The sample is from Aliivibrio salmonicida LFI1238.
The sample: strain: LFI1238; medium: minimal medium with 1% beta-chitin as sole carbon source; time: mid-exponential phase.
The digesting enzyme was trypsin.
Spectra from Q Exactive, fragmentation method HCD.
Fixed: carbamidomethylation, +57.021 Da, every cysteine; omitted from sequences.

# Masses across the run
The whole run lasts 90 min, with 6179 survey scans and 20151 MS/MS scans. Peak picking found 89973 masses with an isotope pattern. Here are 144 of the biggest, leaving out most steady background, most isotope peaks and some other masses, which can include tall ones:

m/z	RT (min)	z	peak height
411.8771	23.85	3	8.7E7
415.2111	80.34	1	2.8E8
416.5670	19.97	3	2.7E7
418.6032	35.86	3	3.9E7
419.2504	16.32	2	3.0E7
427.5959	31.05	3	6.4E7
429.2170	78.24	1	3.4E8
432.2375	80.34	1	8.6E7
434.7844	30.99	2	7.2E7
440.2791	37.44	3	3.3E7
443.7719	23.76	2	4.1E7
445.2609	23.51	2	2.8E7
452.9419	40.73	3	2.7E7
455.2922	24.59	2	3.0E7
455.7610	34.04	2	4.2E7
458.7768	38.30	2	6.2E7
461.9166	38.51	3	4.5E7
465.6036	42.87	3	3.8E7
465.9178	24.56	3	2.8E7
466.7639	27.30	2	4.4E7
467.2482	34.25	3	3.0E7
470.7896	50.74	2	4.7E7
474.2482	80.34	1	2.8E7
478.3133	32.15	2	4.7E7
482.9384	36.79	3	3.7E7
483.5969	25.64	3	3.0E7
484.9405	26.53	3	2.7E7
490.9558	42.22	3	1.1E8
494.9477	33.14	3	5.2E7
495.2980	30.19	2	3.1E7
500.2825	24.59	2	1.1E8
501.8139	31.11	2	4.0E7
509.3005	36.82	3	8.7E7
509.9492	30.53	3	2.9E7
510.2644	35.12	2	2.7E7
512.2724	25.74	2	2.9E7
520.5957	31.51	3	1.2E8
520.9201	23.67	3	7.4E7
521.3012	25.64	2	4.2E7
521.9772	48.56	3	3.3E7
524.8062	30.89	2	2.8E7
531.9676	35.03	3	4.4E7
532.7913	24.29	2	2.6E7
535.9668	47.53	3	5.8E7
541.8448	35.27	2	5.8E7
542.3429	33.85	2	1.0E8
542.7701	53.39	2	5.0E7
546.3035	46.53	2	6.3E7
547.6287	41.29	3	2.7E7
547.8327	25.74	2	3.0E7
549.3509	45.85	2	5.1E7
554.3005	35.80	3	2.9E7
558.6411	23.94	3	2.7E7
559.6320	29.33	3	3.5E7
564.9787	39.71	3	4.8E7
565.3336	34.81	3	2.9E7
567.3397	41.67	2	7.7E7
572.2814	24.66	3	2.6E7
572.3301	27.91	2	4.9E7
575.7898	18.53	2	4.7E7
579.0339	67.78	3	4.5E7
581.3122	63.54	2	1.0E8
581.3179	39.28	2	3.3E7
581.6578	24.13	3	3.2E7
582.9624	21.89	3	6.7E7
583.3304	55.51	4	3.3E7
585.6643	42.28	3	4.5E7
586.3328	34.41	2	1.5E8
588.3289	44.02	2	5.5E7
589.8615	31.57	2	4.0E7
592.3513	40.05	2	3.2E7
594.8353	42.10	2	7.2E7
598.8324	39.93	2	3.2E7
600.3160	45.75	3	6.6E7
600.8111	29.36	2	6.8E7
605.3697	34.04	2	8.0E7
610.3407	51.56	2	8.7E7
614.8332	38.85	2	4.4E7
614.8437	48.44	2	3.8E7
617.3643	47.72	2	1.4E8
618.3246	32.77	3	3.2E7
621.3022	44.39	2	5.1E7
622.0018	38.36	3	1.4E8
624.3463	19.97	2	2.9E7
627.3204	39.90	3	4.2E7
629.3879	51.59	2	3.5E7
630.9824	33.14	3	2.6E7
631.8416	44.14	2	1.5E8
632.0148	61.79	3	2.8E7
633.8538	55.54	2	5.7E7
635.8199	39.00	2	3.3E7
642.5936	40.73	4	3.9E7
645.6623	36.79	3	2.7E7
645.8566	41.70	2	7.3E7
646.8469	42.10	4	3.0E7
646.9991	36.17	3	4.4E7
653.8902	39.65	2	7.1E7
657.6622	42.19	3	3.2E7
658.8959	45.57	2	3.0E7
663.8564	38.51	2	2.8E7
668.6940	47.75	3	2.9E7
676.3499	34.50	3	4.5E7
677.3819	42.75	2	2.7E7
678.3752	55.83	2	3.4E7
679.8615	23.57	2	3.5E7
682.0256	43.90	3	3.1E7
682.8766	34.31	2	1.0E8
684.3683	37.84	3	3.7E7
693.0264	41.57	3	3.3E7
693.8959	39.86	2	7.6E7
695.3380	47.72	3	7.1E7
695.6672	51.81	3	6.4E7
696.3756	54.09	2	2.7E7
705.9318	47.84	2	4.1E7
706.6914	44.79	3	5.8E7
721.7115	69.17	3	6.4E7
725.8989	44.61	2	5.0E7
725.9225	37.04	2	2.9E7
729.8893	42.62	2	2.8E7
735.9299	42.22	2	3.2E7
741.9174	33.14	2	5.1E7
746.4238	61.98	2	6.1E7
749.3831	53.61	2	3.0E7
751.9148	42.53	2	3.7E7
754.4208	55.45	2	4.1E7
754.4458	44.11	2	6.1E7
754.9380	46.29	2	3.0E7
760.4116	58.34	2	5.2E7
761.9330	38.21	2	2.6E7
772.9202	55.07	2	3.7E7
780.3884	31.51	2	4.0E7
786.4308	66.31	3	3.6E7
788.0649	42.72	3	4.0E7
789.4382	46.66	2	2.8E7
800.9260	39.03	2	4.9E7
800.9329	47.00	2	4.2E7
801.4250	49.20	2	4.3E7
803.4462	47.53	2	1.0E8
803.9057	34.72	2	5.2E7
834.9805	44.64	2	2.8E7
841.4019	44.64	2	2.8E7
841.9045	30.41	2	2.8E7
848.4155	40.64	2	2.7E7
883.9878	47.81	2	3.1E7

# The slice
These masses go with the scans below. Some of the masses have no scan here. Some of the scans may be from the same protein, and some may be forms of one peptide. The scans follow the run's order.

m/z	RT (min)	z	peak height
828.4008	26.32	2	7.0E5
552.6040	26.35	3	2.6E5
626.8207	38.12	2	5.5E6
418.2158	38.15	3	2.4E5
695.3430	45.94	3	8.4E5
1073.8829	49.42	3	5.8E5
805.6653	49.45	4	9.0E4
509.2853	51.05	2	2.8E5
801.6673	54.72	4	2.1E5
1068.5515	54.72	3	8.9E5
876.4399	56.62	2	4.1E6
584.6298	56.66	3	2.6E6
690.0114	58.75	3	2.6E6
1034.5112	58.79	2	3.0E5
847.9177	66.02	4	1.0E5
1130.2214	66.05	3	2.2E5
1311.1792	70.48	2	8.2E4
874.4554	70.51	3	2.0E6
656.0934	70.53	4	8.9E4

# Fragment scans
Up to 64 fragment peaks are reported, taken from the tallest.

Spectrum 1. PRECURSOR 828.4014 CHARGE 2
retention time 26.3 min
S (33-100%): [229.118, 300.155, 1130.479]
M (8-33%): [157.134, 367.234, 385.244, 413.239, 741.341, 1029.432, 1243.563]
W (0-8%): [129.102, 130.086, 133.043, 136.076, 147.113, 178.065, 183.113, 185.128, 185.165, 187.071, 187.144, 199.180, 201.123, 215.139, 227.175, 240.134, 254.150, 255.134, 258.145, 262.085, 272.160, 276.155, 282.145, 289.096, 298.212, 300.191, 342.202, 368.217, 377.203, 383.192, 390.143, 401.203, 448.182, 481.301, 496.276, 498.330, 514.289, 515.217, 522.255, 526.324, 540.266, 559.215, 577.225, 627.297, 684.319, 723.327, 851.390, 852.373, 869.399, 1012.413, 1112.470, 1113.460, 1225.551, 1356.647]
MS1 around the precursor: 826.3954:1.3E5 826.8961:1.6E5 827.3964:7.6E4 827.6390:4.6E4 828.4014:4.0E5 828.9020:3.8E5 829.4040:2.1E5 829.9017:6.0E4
Annotated peaks: 147.113: y1 +K; 276.155: y2 +E; 377.203: y3 +T; 540.266: y4 +Y; 627.297: y5 +S; 684.319: y6 +G; 741.341: y7 +G; 869.399: y8 +Q; 1029.432: y9 +C; 515.217: y9++; 1130.479: y10 +T; 1243.563: y11 +I; 1356.647: y12 +I; 229.118: b2 +LD; 300.155: b3 +A; 413.239: b4 +I; 526.324: b5 +I; 129.102: y1-H2O; 130.086: y1-NH3; 258.145: y2-H2O; 522.255: y4-H2O; 723.327: y7-H2O; 851.390: y8-H2O; 852.373: y8-NH3; 1012.413: y9-NH3; 1112.470: y10-H2O; 1113.460: y10-NH3; 1225.551: y11-H2O; 282.145: b3-H2O; 201.123: a2; 272.160: a3; 385.244: a4; 498.330: a5; 157.134: internal AI-CO; 185.128: internal AI; 187.071: internal DA; 187.144: internal IT-CO; 199.180: internal II-CO; 215.139: internal IT; 227.175: internal II; 262.085: internal TC; 289.096: internal CQ; 298.212: internal AII; 390.143: internal TCQ; 133.043: imm(C(cam)); 136.076: imm(Y)
Suggested sequence: LDAIITCQGGSYTEK
Certainty: 0.99
From: Aspartate-semialdehyde dehydrogenase (asd, B6EIH6)

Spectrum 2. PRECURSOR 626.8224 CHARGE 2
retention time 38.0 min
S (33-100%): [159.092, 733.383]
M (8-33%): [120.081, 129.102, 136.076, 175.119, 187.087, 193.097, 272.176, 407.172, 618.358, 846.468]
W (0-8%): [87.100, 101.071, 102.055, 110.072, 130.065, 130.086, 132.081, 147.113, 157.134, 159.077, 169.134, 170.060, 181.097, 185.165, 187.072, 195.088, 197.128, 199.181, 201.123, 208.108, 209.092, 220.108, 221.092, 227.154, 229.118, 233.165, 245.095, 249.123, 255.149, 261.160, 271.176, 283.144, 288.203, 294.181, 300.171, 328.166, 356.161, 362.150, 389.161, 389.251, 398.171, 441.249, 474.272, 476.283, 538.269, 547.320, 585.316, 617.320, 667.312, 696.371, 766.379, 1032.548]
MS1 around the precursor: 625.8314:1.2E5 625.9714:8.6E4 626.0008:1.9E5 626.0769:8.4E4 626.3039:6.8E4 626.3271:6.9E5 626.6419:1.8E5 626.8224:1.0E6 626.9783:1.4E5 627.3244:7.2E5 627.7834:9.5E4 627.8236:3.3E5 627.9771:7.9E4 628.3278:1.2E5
Annotated peaks: 175.119: y1 +R; 288.203: y2 +L; 389.251: y3 +T; 476.283: y4 +S; 547.320: y5 +A; 618.358: y6 +A; 733.383: y7 +D; 846.468: y8 +I; 1032.548: y9 +W; 221.092: b2 +GY; 407.172: b3 +W; 271.176: y2-NH3; 389.161: b3-H2O; 193.097: a2; 159.077: internal AS; 187.072: internal DA; 201.123: internal ID-CO; 229.118: internal ID; 272.176: internal WI-CO; 300.171: internal WI; 136.076: imm(Y); 159.092: imm(W)
Suggested sequence: GYWIDAASTLR
Certainty: 0.99
From: Aspartate-semialdehyde dehydrogenase (asd, B6EIH6)

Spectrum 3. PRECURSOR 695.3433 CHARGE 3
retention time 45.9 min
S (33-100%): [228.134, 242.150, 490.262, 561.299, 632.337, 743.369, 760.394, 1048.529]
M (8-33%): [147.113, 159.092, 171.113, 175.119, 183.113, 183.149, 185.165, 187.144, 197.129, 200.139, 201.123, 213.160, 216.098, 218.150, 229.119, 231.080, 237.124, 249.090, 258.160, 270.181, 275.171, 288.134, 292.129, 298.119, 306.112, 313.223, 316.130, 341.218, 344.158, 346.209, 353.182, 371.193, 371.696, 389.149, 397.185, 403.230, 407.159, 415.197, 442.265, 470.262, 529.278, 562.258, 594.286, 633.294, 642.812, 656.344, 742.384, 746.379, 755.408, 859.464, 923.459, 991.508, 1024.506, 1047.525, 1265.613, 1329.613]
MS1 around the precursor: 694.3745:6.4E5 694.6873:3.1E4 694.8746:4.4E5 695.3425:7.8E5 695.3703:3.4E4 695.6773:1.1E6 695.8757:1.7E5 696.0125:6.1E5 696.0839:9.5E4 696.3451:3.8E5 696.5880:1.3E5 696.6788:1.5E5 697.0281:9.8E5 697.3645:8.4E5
Annotated peaks: 147.113: y1 +K; 218.150: y2 +A; 275.171: y3 +G; 346.209: y4 +A; 403.230: y5 +G; 490.262: y6 +S; 561.299: y7 +A; 632.337: y8 +A; 760.394: y9 +Q; 923.459: y10 +Y; 1024.506: y11 +T; 1329.613: y14 +SAM[Oxidation]; 242.150: b3 +AGL; 341.218: b4 +V; 470.262: b5 +E; 656.344: b6 +W; 755.408: b7 +V; 200.139: y2-H2O; 201.123: y2-NH3; 237.124: y6-NH3++; 742.384: y9-H2O; 743.369: y9-NH3; 371.696: y9-H2O++; 1265.613: y14-CH4SO; 313.223: a4; 442.265: a5; 171.113: internal GL; 185.165: internal LV-CO; 213.160: internal LV; 216.098: internal ASG; 229.119: internal VE; 231.080: internal M[Oxidation]T-H2O; 249.090: internal M[Oxidation]T; 270.181: internal GLV; 288.134: internal EW-CO; 292.129: internal YQ; 298.119: internal EW-H2O; 306.112: internal SAM[Oxidation]; 316.130: internal EW; 397.185: internal VEW-H2O; 407.159: internal SAM[Oxidation]T; 415.197: internal VEW; 159.092: imm(W)
Suggested sequence: AGLVEWVSAM[Oxidation]TYQAASGAGAK
Certainty: 0.99
From: Aspartate-semialdehyde dehydrogenase (asd, B6EIH6)

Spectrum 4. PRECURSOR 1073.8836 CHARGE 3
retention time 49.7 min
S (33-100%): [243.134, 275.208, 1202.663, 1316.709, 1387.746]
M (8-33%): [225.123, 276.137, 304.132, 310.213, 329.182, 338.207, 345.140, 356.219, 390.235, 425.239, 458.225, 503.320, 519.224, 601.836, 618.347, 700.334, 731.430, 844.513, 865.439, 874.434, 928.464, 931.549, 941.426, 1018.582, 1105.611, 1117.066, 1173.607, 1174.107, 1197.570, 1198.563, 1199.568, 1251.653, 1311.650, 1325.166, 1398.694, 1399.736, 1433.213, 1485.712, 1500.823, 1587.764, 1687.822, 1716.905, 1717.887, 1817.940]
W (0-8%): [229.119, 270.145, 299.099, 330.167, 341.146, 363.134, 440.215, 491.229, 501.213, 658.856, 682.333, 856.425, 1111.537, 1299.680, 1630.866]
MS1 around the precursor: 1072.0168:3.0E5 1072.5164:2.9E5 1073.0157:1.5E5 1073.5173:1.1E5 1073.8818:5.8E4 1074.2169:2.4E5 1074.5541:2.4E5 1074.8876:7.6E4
Annotated peaks: 275.208: y2 +KK; 390.235: y3 +D; 503.320: y4 +I; 618.347: y5 +D; 731.430: y6 +L; 844.513: y7 +I; 931.549: y8 +S; 1018.582: y9 +S; 1105.611: y10 +S; 1202.663: y11 +P; 601.836: y11++; 1316.709: y12 +N; 658.856: y12++; 1387.746: y13 +A; 1500.823: y14 +L; 1716.905: y16 +SE; 1817.940: y17 +T; 1117.066: y21++; 1173.607: y22++ +I; 1251.653: y24++ +GV; 1325.166: y25++ +M[Oxidation]; 243.134: b2 +EL; 356.219: b3 +I; 874.434: b8; 1299.680: y12-NH3; 225.123: b2-H2O; 338.207: b3-H2O; 425.239: b4-H2O; 700.334: b6-H2O; 856.425: b8-H2O; 1199.568: b11-NH3; 229.119: internal LD; 304.132: internal M[Oxidation]GV; 329.182: internal ISQ; 330.167: internal SEL; 363.134: internal SQM[Oxidation]; 1174.107: y22++ iso1
Suggested sequence: ELISQM[Oxidation]GVINDSVTSELANPSSSILDIDKK
Certainty: 0.99
From: Aspartate-semialdehyde dehydrogenase (asd, B6EIH6)

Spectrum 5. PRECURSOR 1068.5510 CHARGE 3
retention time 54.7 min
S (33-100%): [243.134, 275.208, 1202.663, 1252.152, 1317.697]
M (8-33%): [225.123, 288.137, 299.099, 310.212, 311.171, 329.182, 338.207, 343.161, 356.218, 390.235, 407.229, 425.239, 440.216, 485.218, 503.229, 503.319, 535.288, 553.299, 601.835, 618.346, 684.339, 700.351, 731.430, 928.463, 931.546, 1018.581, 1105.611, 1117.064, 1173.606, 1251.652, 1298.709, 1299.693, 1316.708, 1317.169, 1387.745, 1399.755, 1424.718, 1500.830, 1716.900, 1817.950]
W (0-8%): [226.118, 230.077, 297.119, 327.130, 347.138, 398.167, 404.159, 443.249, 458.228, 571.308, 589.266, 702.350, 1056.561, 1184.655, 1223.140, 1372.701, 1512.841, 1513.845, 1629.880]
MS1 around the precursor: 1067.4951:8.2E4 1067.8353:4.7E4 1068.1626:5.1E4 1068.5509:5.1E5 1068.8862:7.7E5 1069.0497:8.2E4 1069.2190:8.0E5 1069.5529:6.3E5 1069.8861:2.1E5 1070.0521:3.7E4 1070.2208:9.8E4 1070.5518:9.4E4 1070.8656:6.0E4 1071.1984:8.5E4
Compared with scan 4, this peptide measures about 16.00 Da lighter. The peaks in common include that scan's y12, y13, y14, y16, y17, y21++, y22++ and y24++. Moved by the same mass, divided by the ion's charge: that scan's y25++ to 1317.169.
Annotated peaks: 275.208: y2 +KK; 390.235: y3 +D; 503.319: y4 +I; 618.346: y5 +D; 731.430: y6 +L; 931.546: y8 +SI; 1018.581: y9 +S; 1105.611: y10 +S; 1202.663: y11 +P; 601.835: y11++; 1316.708: y12 +N; 1387.745: y13 +A; 1500.830: y14 +L; 1629.880: y15 +E; 1716.900: y16 +S; 1817.950: y17 +T; 1117.064: y21++; 1173.606: y22++ +I; 1223.140: y23++ +V; 1251.652: y24++ +G; 1317.169: y25++ +M; 1424.718: y27++ +SQ; 243.134: b2 +EL; 356.218: b3 +I; 443.249: b4 +S; 571.308: b5 +Q; 702.350: b6 +M; 1184.655: y11-H2O; 225.123: b2-H2O; 338.207: b3-H2O; 425.239: b4-H2O; 684.339: b6-H2O; 230.077: internal ND; 288.137: internal MGV; 311.171: internal ISQ-H2O; 329.182: internal ISQ; 343.161: internal IND; 347.138: internal SQM; 404.159: internal SQMG; 1252.152: y24++ iso1
Suggested sequence: ELISQMGVINDSVTSELANPSSSILDIDKK
Certainty: 0.99
From: Aspartate-semialdehyde dehydrogenase (asd, B6EIH6)

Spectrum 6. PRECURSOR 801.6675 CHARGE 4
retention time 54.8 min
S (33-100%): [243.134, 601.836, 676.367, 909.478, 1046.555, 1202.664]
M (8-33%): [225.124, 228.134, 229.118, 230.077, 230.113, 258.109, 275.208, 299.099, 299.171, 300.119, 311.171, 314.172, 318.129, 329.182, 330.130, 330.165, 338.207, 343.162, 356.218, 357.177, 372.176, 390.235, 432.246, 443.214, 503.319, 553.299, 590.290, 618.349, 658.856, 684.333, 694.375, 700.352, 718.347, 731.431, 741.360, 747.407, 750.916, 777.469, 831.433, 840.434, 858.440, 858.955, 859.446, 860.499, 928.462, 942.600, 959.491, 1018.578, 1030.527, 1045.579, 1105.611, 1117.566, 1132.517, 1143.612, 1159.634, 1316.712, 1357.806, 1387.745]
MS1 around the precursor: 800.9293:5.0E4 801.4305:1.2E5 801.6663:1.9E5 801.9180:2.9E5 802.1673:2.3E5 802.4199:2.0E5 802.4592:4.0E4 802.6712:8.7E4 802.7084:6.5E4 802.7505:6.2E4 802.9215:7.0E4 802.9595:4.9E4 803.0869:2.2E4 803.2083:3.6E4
Same neutral mass as scan 5, in a different charge state and at about the same time. Recurring here: that scan's y5, y6, y9, y10, y11, y11++, y12 and y13.
Annotated peaks: 275.208: y2 +KK; 390.235: y3 +D; 503.319: y4 +I; 618.349: y5 +D; 731.431: y6 +L; 1018.578: y9 +SSI; 1105.611: y10 +S; 1202.664: y11 +P; 601.836: y11++; 1316.712: y12 +N; 658.856: y12++; 1387.745: y13 +A; 694.375: y13++; 750.916: y14++ +L; 858.955: y16++ +SE; 909.478: y17++ +T; 243.134: b2 +EL; 356.218: b3 +I; 858.440: b8; 225.124: b2-H2O; 338.207: b3-H2O; 684.333: b6-H2O; 741.360: b7-H2O; 840.434: b8-H2O; 228.134: internal IN; 229.118: internal LD; 230.077: internal ND; 299.171: internal LAN; 300.119: internal TSE-H2O; 311.171: internal ISQ-H2O; 314.172: internal ELA; 318.129: internal TSE; 329.182: internal ISQ; 330.165: internal SEL; 343.162: internal IND
Suggested sequence: ELISQMGVINDSVTSELANPSSSILDIDKK
Certainty: 0.99
From: Aspartate-semialdehyde dehydrogenase (asd, B6EIH6)

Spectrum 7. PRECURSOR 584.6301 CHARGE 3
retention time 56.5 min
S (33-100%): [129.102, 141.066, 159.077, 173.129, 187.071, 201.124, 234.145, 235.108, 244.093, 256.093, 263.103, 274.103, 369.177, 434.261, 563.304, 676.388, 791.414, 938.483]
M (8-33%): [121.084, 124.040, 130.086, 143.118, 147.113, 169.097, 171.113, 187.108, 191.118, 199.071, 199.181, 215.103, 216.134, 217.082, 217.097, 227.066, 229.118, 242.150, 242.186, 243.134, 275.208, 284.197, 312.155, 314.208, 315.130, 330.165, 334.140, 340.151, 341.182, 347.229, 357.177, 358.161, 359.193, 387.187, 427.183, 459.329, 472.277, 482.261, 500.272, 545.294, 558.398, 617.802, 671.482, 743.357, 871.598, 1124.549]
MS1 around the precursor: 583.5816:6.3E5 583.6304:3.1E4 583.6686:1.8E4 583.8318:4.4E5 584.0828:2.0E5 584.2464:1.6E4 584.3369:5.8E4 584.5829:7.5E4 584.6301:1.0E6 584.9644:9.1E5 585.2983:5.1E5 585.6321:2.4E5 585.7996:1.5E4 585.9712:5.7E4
Annotated peaks: 147.113: y1 +K; 234.145: y2 +S; 347.229: y3 +L; 434.261: y4 +S; 563.304: y5 +E; 676.388: y6 +I; 791.414: y7 +D; 938.483: y8 +F; 1124.549: y10 +DA; 187.071: b2 +GE; 274.103: b3 +S; 387.187: b4 +L; 500.272: b5 +L; 743.357: b7 +QD; 129.102: y1-H2O; 130.086: y1-NH3; 216.134: y2-H2O; 545.294: y5-H2O; 617.802: y11-H2O++; 256.093: b3-H2O; 369.177: b4-H2O; 482.261: b5-H2O; 159.077: a2; 359.193: a4; 472.277: a5; 173.129: internal SL-CO; 199.071: internal ES-H2O; 201.124: internal SL; 217.082: internal ES; 229.118: internal DI; 235.108: internal FD-CO; 242.150: internal LQ; 243.134: internal IE; 244.093: internal QD; 263.103: internal FD; 312.155: internal ESL-H2O; 314.208: internal SLL; 315.130: internal QDA; 330.165: internal ESL; 334.140: internal DAF; 340.151: internal DIE-H2O; 357.177: internal LQD; 358.161: internal DIE
Suggested sequence: GESLLQDAFDIESLSK
Certainty: 0.99
From: Aspartate-semialdehyde dehydrogenase (asd, B6EIH6)

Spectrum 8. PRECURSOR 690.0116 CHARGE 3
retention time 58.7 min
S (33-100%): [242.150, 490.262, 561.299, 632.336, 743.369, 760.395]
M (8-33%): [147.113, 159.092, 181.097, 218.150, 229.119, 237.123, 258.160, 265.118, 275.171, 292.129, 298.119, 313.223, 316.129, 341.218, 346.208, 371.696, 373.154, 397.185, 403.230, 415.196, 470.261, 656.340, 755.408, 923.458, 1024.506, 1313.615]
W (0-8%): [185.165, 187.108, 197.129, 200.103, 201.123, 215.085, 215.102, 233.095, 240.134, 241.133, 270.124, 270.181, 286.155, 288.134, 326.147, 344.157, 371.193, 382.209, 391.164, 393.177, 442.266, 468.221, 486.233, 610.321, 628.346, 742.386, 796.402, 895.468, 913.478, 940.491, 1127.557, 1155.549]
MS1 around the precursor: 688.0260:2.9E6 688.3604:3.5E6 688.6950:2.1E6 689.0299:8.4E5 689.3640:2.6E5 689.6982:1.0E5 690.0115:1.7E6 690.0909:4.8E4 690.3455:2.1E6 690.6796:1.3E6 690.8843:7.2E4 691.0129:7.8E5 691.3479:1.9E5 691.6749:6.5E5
Relative to scan 3, the neutral mass is about 16.00 Da lighter. The peaks in common include scan 3's y4, y5, y6, y7, y8, y9, y10 and y11. Moved by the same mass: that scan's y14 to 1313.615.
Annotated peaks: 147.113: y1 +K; 218.150: y2 +A; 275.171: y3 +G; 346.208: y4 +A; 403.230: y5 +G; 490.262: y6 +S; 561.299: y7 +A; 632.336: y8 +A; 760.395: y9 +Q; 923.458: y10 +Y; 1024.506: y11 +T; 1155.549: y12 +M; 1313.615: y14 +SA; 242.150: b3 +AGL; 341.218: b4 +V; 470.261: b5 +E; 656.340: b6 +W; 755.408: b7 +V; 913.478: b9 +SA; 201.123: y2-NH3; 237.123: y6-NH3++; 742.386: y9-H2O; 743.369: y9-NH3; 371.696: y9-H2O++; 895.468: b9-H2O; 1127.557: b11-H2O; 313.223: a4; 442.266: a5; 628.346: a6; 187.108: internal VS; 200.103: internal QA; 215.085: internal MT-H2O; 229.119: internal VE; 233.095: internal MT; 258.160: internal WV-CO; 265.118: internal TY; 270.181: internal GLV; 286.155: internal WV; 288.134: internal EW-CO; 292.129: internal YQ; 298.119: internal EW-H2O; 316.129: internal EW; 391.164: internal SAMT; 393.177: internal TYQ; 397.185: internal VEW-H2O; 415.196: internal VEW; 159.092: imm(W)
Suggested sequence: AGLVEWVSAMTYQAASGAGAK
Certainty: 0.99
From: Aspartate-semialdehyde dehydrogenase (asd, B6EIH6)

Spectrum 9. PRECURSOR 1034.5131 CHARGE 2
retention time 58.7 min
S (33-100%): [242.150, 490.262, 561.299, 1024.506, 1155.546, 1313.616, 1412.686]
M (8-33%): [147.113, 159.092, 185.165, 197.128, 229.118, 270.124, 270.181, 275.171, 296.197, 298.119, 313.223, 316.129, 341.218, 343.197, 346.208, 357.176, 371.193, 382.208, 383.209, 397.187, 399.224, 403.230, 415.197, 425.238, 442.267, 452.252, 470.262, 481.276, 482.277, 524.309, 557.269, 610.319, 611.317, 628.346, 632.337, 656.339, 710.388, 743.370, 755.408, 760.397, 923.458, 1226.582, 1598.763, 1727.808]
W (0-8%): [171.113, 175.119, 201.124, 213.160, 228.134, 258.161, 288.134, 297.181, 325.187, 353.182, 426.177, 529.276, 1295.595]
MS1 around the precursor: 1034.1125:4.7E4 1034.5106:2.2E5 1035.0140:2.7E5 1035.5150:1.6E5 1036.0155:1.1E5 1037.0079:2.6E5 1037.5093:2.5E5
The same neutral mass as scan 8, in a different charge state and at about the same time. The peaks in common include that scan's y6, y7, y8, y9, y10, y11, y12 and y14.
Annotated peaks: 147.113: y1 +K; 275.171: y3 +GA; 346.208: y4 +A; 403.230: y5 +G; 490.262: y6 +S; 561.299: y7 +A; 632.337: y8 +A; 760.397: y9 +Q; 923.458: y10 +Y; 1024.506: y11 +T; 1155.546: y12 +M; 1226.582: y13 +A; 1313.616: y14 +S; 1412.686: y15 +V; 1598.763: y16 +W; 1727.808: y17 +E; 242.150: b3 +AGL; 341.218: b4 +V; 470.262: b5 +E; 656.339: b6 +W; 755.408: b7 +V; 201.124: y2-NH3; 743.370: y9-NH3; 1295.595: y14-H2O; 452.252: b5-H2O; 313.223: a4; 442.267: a5; 628.346: a6; 171.113: internal GL; 185.165: internal LV-CO; 213.160: internal LV; 229.118: internal VE; 270.181: internal GLV; 288.134: internal EW-CO; 298.119: internal EW-H2O; 316.129: internal EW; 397.187: internal VEW-H2O; 399.224: internal GLVE; 415.197: internal VEW; 159.092: imm(W)
Suggested sequence: AGLVEWVSAMTYQAASGAGAK
Certainty: 0.99
From: Aspartate-semialdehyde dehydrogenase (asd, B6EIH6)

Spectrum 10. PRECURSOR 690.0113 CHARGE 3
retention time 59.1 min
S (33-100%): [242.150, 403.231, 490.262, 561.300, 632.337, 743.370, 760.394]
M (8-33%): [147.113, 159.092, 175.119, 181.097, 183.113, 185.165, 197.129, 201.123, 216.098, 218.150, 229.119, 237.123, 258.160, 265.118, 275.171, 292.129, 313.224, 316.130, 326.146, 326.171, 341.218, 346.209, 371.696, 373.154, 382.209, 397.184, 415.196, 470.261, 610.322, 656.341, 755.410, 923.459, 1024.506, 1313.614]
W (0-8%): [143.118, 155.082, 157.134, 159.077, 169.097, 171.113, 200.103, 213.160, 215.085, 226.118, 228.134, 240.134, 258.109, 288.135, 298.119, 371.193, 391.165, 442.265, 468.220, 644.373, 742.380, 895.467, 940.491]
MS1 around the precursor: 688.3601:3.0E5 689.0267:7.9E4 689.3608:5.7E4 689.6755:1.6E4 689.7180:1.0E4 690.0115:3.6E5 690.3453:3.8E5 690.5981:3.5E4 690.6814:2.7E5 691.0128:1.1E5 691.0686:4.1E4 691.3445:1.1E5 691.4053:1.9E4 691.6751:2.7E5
The same neutral mass as scan 9, in a different charge state and at about the same time. Shared peaks include that scan's y5, y6, y7, y8, y9, y10, y11 and y14.
Annotated peaks: 147.113: y1 +K; 218.150: y2 +A; 275.171: y3 +G; 346.209: y4 +A; 403.231: y5 +G; 490.262: y6 +S; 561.300: y7 +A; 632.337: y8 +A; 760.394: y9 +Q; 923.459: y10 +Y; 1024.506: y11 +T; 1313.614: y14 +SAM; 242.150: b3 +AGL; 341.218: b4 +V; 470.261: b5 +E; 656.341: b6 +W; 755.410: b7 +V; 201.123: y2-NH3; 237.123: y6-NH3++; 742.380: y9-H2O; 743.370: y9-NH3; 371.696: y9-H2O++; 895.467: b9-H2O; 313.224: a4; 442.265: a5; 143.118: internal GL-CO; 159.077: internal SA; 171.113: internal GL; 185.165: internal LV-CO; 200.103: internal QA; 213.160: internal LV; 216.098: internal ASG; 229.119: internal VE; 265.118: internal TY; 288.135: internal EW-CO; 292.129: internal YQ; 298.119: internal EW-H2O; 316.130: internal EW; 391.165: internal SAMT; 397.184: internal VEW-H2O; 415.196: internal VEW; 159.092: imm(W)
Suggested sequence: AGLVEWVSAMTYQAASGAGAK
Certainty: 0.99
From: Aspartate-semialdehyde dehydrogenase (asd, B6EIH6)

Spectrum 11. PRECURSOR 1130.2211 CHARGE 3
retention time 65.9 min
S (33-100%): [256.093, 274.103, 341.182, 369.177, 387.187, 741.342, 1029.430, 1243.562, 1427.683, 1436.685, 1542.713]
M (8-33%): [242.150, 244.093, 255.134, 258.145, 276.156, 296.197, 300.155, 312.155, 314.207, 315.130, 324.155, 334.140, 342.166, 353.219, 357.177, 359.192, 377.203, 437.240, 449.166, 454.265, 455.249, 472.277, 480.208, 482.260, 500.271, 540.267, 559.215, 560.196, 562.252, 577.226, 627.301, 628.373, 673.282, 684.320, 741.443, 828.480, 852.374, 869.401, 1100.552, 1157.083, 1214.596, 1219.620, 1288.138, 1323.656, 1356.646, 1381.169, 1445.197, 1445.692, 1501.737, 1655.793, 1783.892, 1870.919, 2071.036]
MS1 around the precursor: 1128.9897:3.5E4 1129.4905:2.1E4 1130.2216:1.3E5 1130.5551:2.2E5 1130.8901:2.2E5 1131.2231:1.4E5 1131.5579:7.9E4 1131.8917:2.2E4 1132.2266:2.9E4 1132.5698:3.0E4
Relative to scan 7, this peptide measures about 1636.77 Da heavier. The peaks in common include that scan's b3, b4 and b5. Shifted by that mass: scan 7's y1 to 1783.892 (y16 here), y2 to 1870.919 (y17 here), y4 to 2071.036 (y19 here).
Annotated peaks: 276.156: y2 +EK; 377.203: y3 +T; 540.267: y4 +Y; 627.301: y5 +S; 684.320: y6 +G; 741.342: y7 +G; 869.401: y8 +Q; 1029.430: y9 +C; 1243.562: y11 +IT; 1356.646: y12 +I; 1427.683: y13 +A; 1542.713: y14 +D; 1655.793: y15 +L; 1783.892: y16 +K; 1870.919: y17 +S; 2071.036: y19 +SL; 1100.552: y20++ +E; 1157.083: y21++ +I; 1214.596: y22++ +D; 1288.138: y23++ +F; 1323.656: y24++ +A; 1381.169: y25++ +D; 1445.197: y26++ +Q; 1501.737: y27++ +L; 274.103: b3 +GES; 387.187: b4 +L; 500.271: b5 +L; 258.145: y2-H2O; 359.192: y3-H2O; 852.374: y8-NH3; 1436.685: y26-NH3++; 256.093: b3-H2O; 369.177: b4-H2O; 482.260: b5-H2O; 472.277: a5; 242.150: internal LQ; 244.093: internal QD; 296.197: internal SLL-H2O; 300.155: internal LDA; 314.207: internal SLL; 315.130: internal QDA; 334.140: internal DAF; 357.177: internal LQD; 449.166: internal DAFD; 1445.692: y26++ iso1
Suggested sequence: GESLLQDAFDIESLSKLDAIITCQGGSYTEK
Certainty: 0.99
From: Aspartate-semialdehyde dehydrogenase (asd, B6EIH6)

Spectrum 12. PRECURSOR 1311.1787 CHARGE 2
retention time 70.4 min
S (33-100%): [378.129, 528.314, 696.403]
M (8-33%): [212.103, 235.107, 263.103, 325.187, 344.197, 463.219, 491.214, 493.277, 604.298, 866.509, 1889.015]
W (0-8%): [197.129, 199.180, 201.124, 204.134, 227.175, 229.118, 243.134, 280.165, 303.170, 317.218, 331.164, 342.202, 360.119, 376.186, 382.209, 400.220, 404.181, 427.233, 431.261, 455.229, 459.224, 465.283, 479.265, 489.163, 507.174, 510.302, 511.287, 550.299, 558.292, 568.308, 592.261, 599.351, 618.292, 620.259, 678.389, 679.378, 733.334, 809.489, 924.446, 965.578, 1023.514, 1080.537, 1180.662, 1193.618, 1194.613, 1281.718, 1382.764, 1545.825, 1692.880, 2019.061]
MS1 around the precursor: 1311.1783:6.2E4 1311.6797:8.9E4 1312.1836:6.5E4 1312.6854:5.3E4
Annotated peaks: 204.134: y2 +GK; 317.218: y3 +L; 431.261: y4 +N; 528.314: y5 +P; 599.351: y6 +A; 696.403: y7 +P; 809.489: y8 +I; 866.509: y9 +G; 965.578: y10 +V; 1180.662: y12 +SQ; 1281.718: y13 +T; 1382.764: y14 +T; 1545.825: y15 +Y; 1889.015: y18 +PVF; 263.103: b2 +DF; 378.129: b3 +D; 491.214: b4 +L; 604.298: b5 +I; 733.334: b6 +E; 511.287: y5-NH3; 679.378: y7-NH3; 360.119: b3-H2O; 235.107: a2; 463.219: a4; 197.129: internal PV; 199.180: internal LI-CO; 201.124: internal DL-CO; 212.103: internal PN; 227.175: internal LI; 229.118: internal DL; 243.134: internal IE; 325.187: internal PNL; 342.202: internal DLI; 344.197: internal PVF; 376.186: internal FDL; 382.209: internal PNLG; 493.277: internal PAPNL; 550.299: internal PAPNLG
Suggested sequence: DFDLIEPVFYTTSQVGIPAPNLGK
Certainty: 0.99
From: Aspartate-semialdehyde dehydrogenase (asd, B6EIH6)

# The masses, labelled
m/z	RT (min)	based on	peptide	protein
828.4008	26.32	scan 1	LDAIITCQGGSYTEK	asd
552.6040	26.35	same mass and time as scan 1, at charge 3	LDAIITCQGGSYTEK	asd
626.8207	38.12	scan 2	GYWIDAASTLR	asd
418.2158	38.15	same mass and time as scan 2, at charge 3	GYWIDAASTLR	asd
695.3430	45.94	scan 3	AGLVEWVSAM[Oxidation]TYQAASGAGAK	asd
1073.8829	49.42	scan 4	ELISQM[Oxidation]GVINDSVTSELANPSSSILDIDKK	asd
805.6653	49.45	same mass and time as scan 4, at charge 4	ELISQM[Oxidation]GVINDSVTSELANPSSSILDIDKK	asd
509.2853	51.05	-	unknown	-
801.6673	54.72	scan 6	ELISQMGVINDSVTSELANPSSSILDIDKK	asd
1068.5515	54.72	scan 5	ELISQMGVINDSVTSELANPSSSILDIDKK	asd
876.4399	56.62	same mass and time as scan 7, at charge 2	GESLLQDAFDIESLSK	asd
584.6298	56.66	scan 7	GESLLQDAFDIESLSK	asd
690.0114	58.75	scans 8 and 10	AGLVEWVSAMTYQAASGAGAK	asd
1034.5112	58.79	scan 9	AGLVEWVSAMTYQAASGAGAK	asd
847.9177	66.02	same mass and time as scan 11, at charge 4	GESLLQDAFDIESLSKLDAIITCQGGSYTEK	asd
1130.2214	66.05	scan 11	GESLLQDAFDIESLSKLDAIITCQGGSYTEK	asd
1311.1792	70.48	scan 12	DFDLIEPVFYTTSQVGIPAPNLGK	asd
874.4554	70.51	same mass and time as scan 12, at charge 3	DFDLIEPVFYTTSQVGIPAPNLGK	asd
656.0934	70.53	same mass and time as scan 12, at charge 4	DFDLIEPVFYTTSQVGIPAPNLGK	asd

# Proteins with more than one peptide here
- Scans 1, 2, 3, 4, 5, 6, 7, 8, 9, 10, 11 and 12: 7 peptides of Aspartate-semialdehyde dehydrogenase (asd, B6EIH6). These scans cover residues 25-79, 91-101, 149-169 and 173-202 of its 371 residues.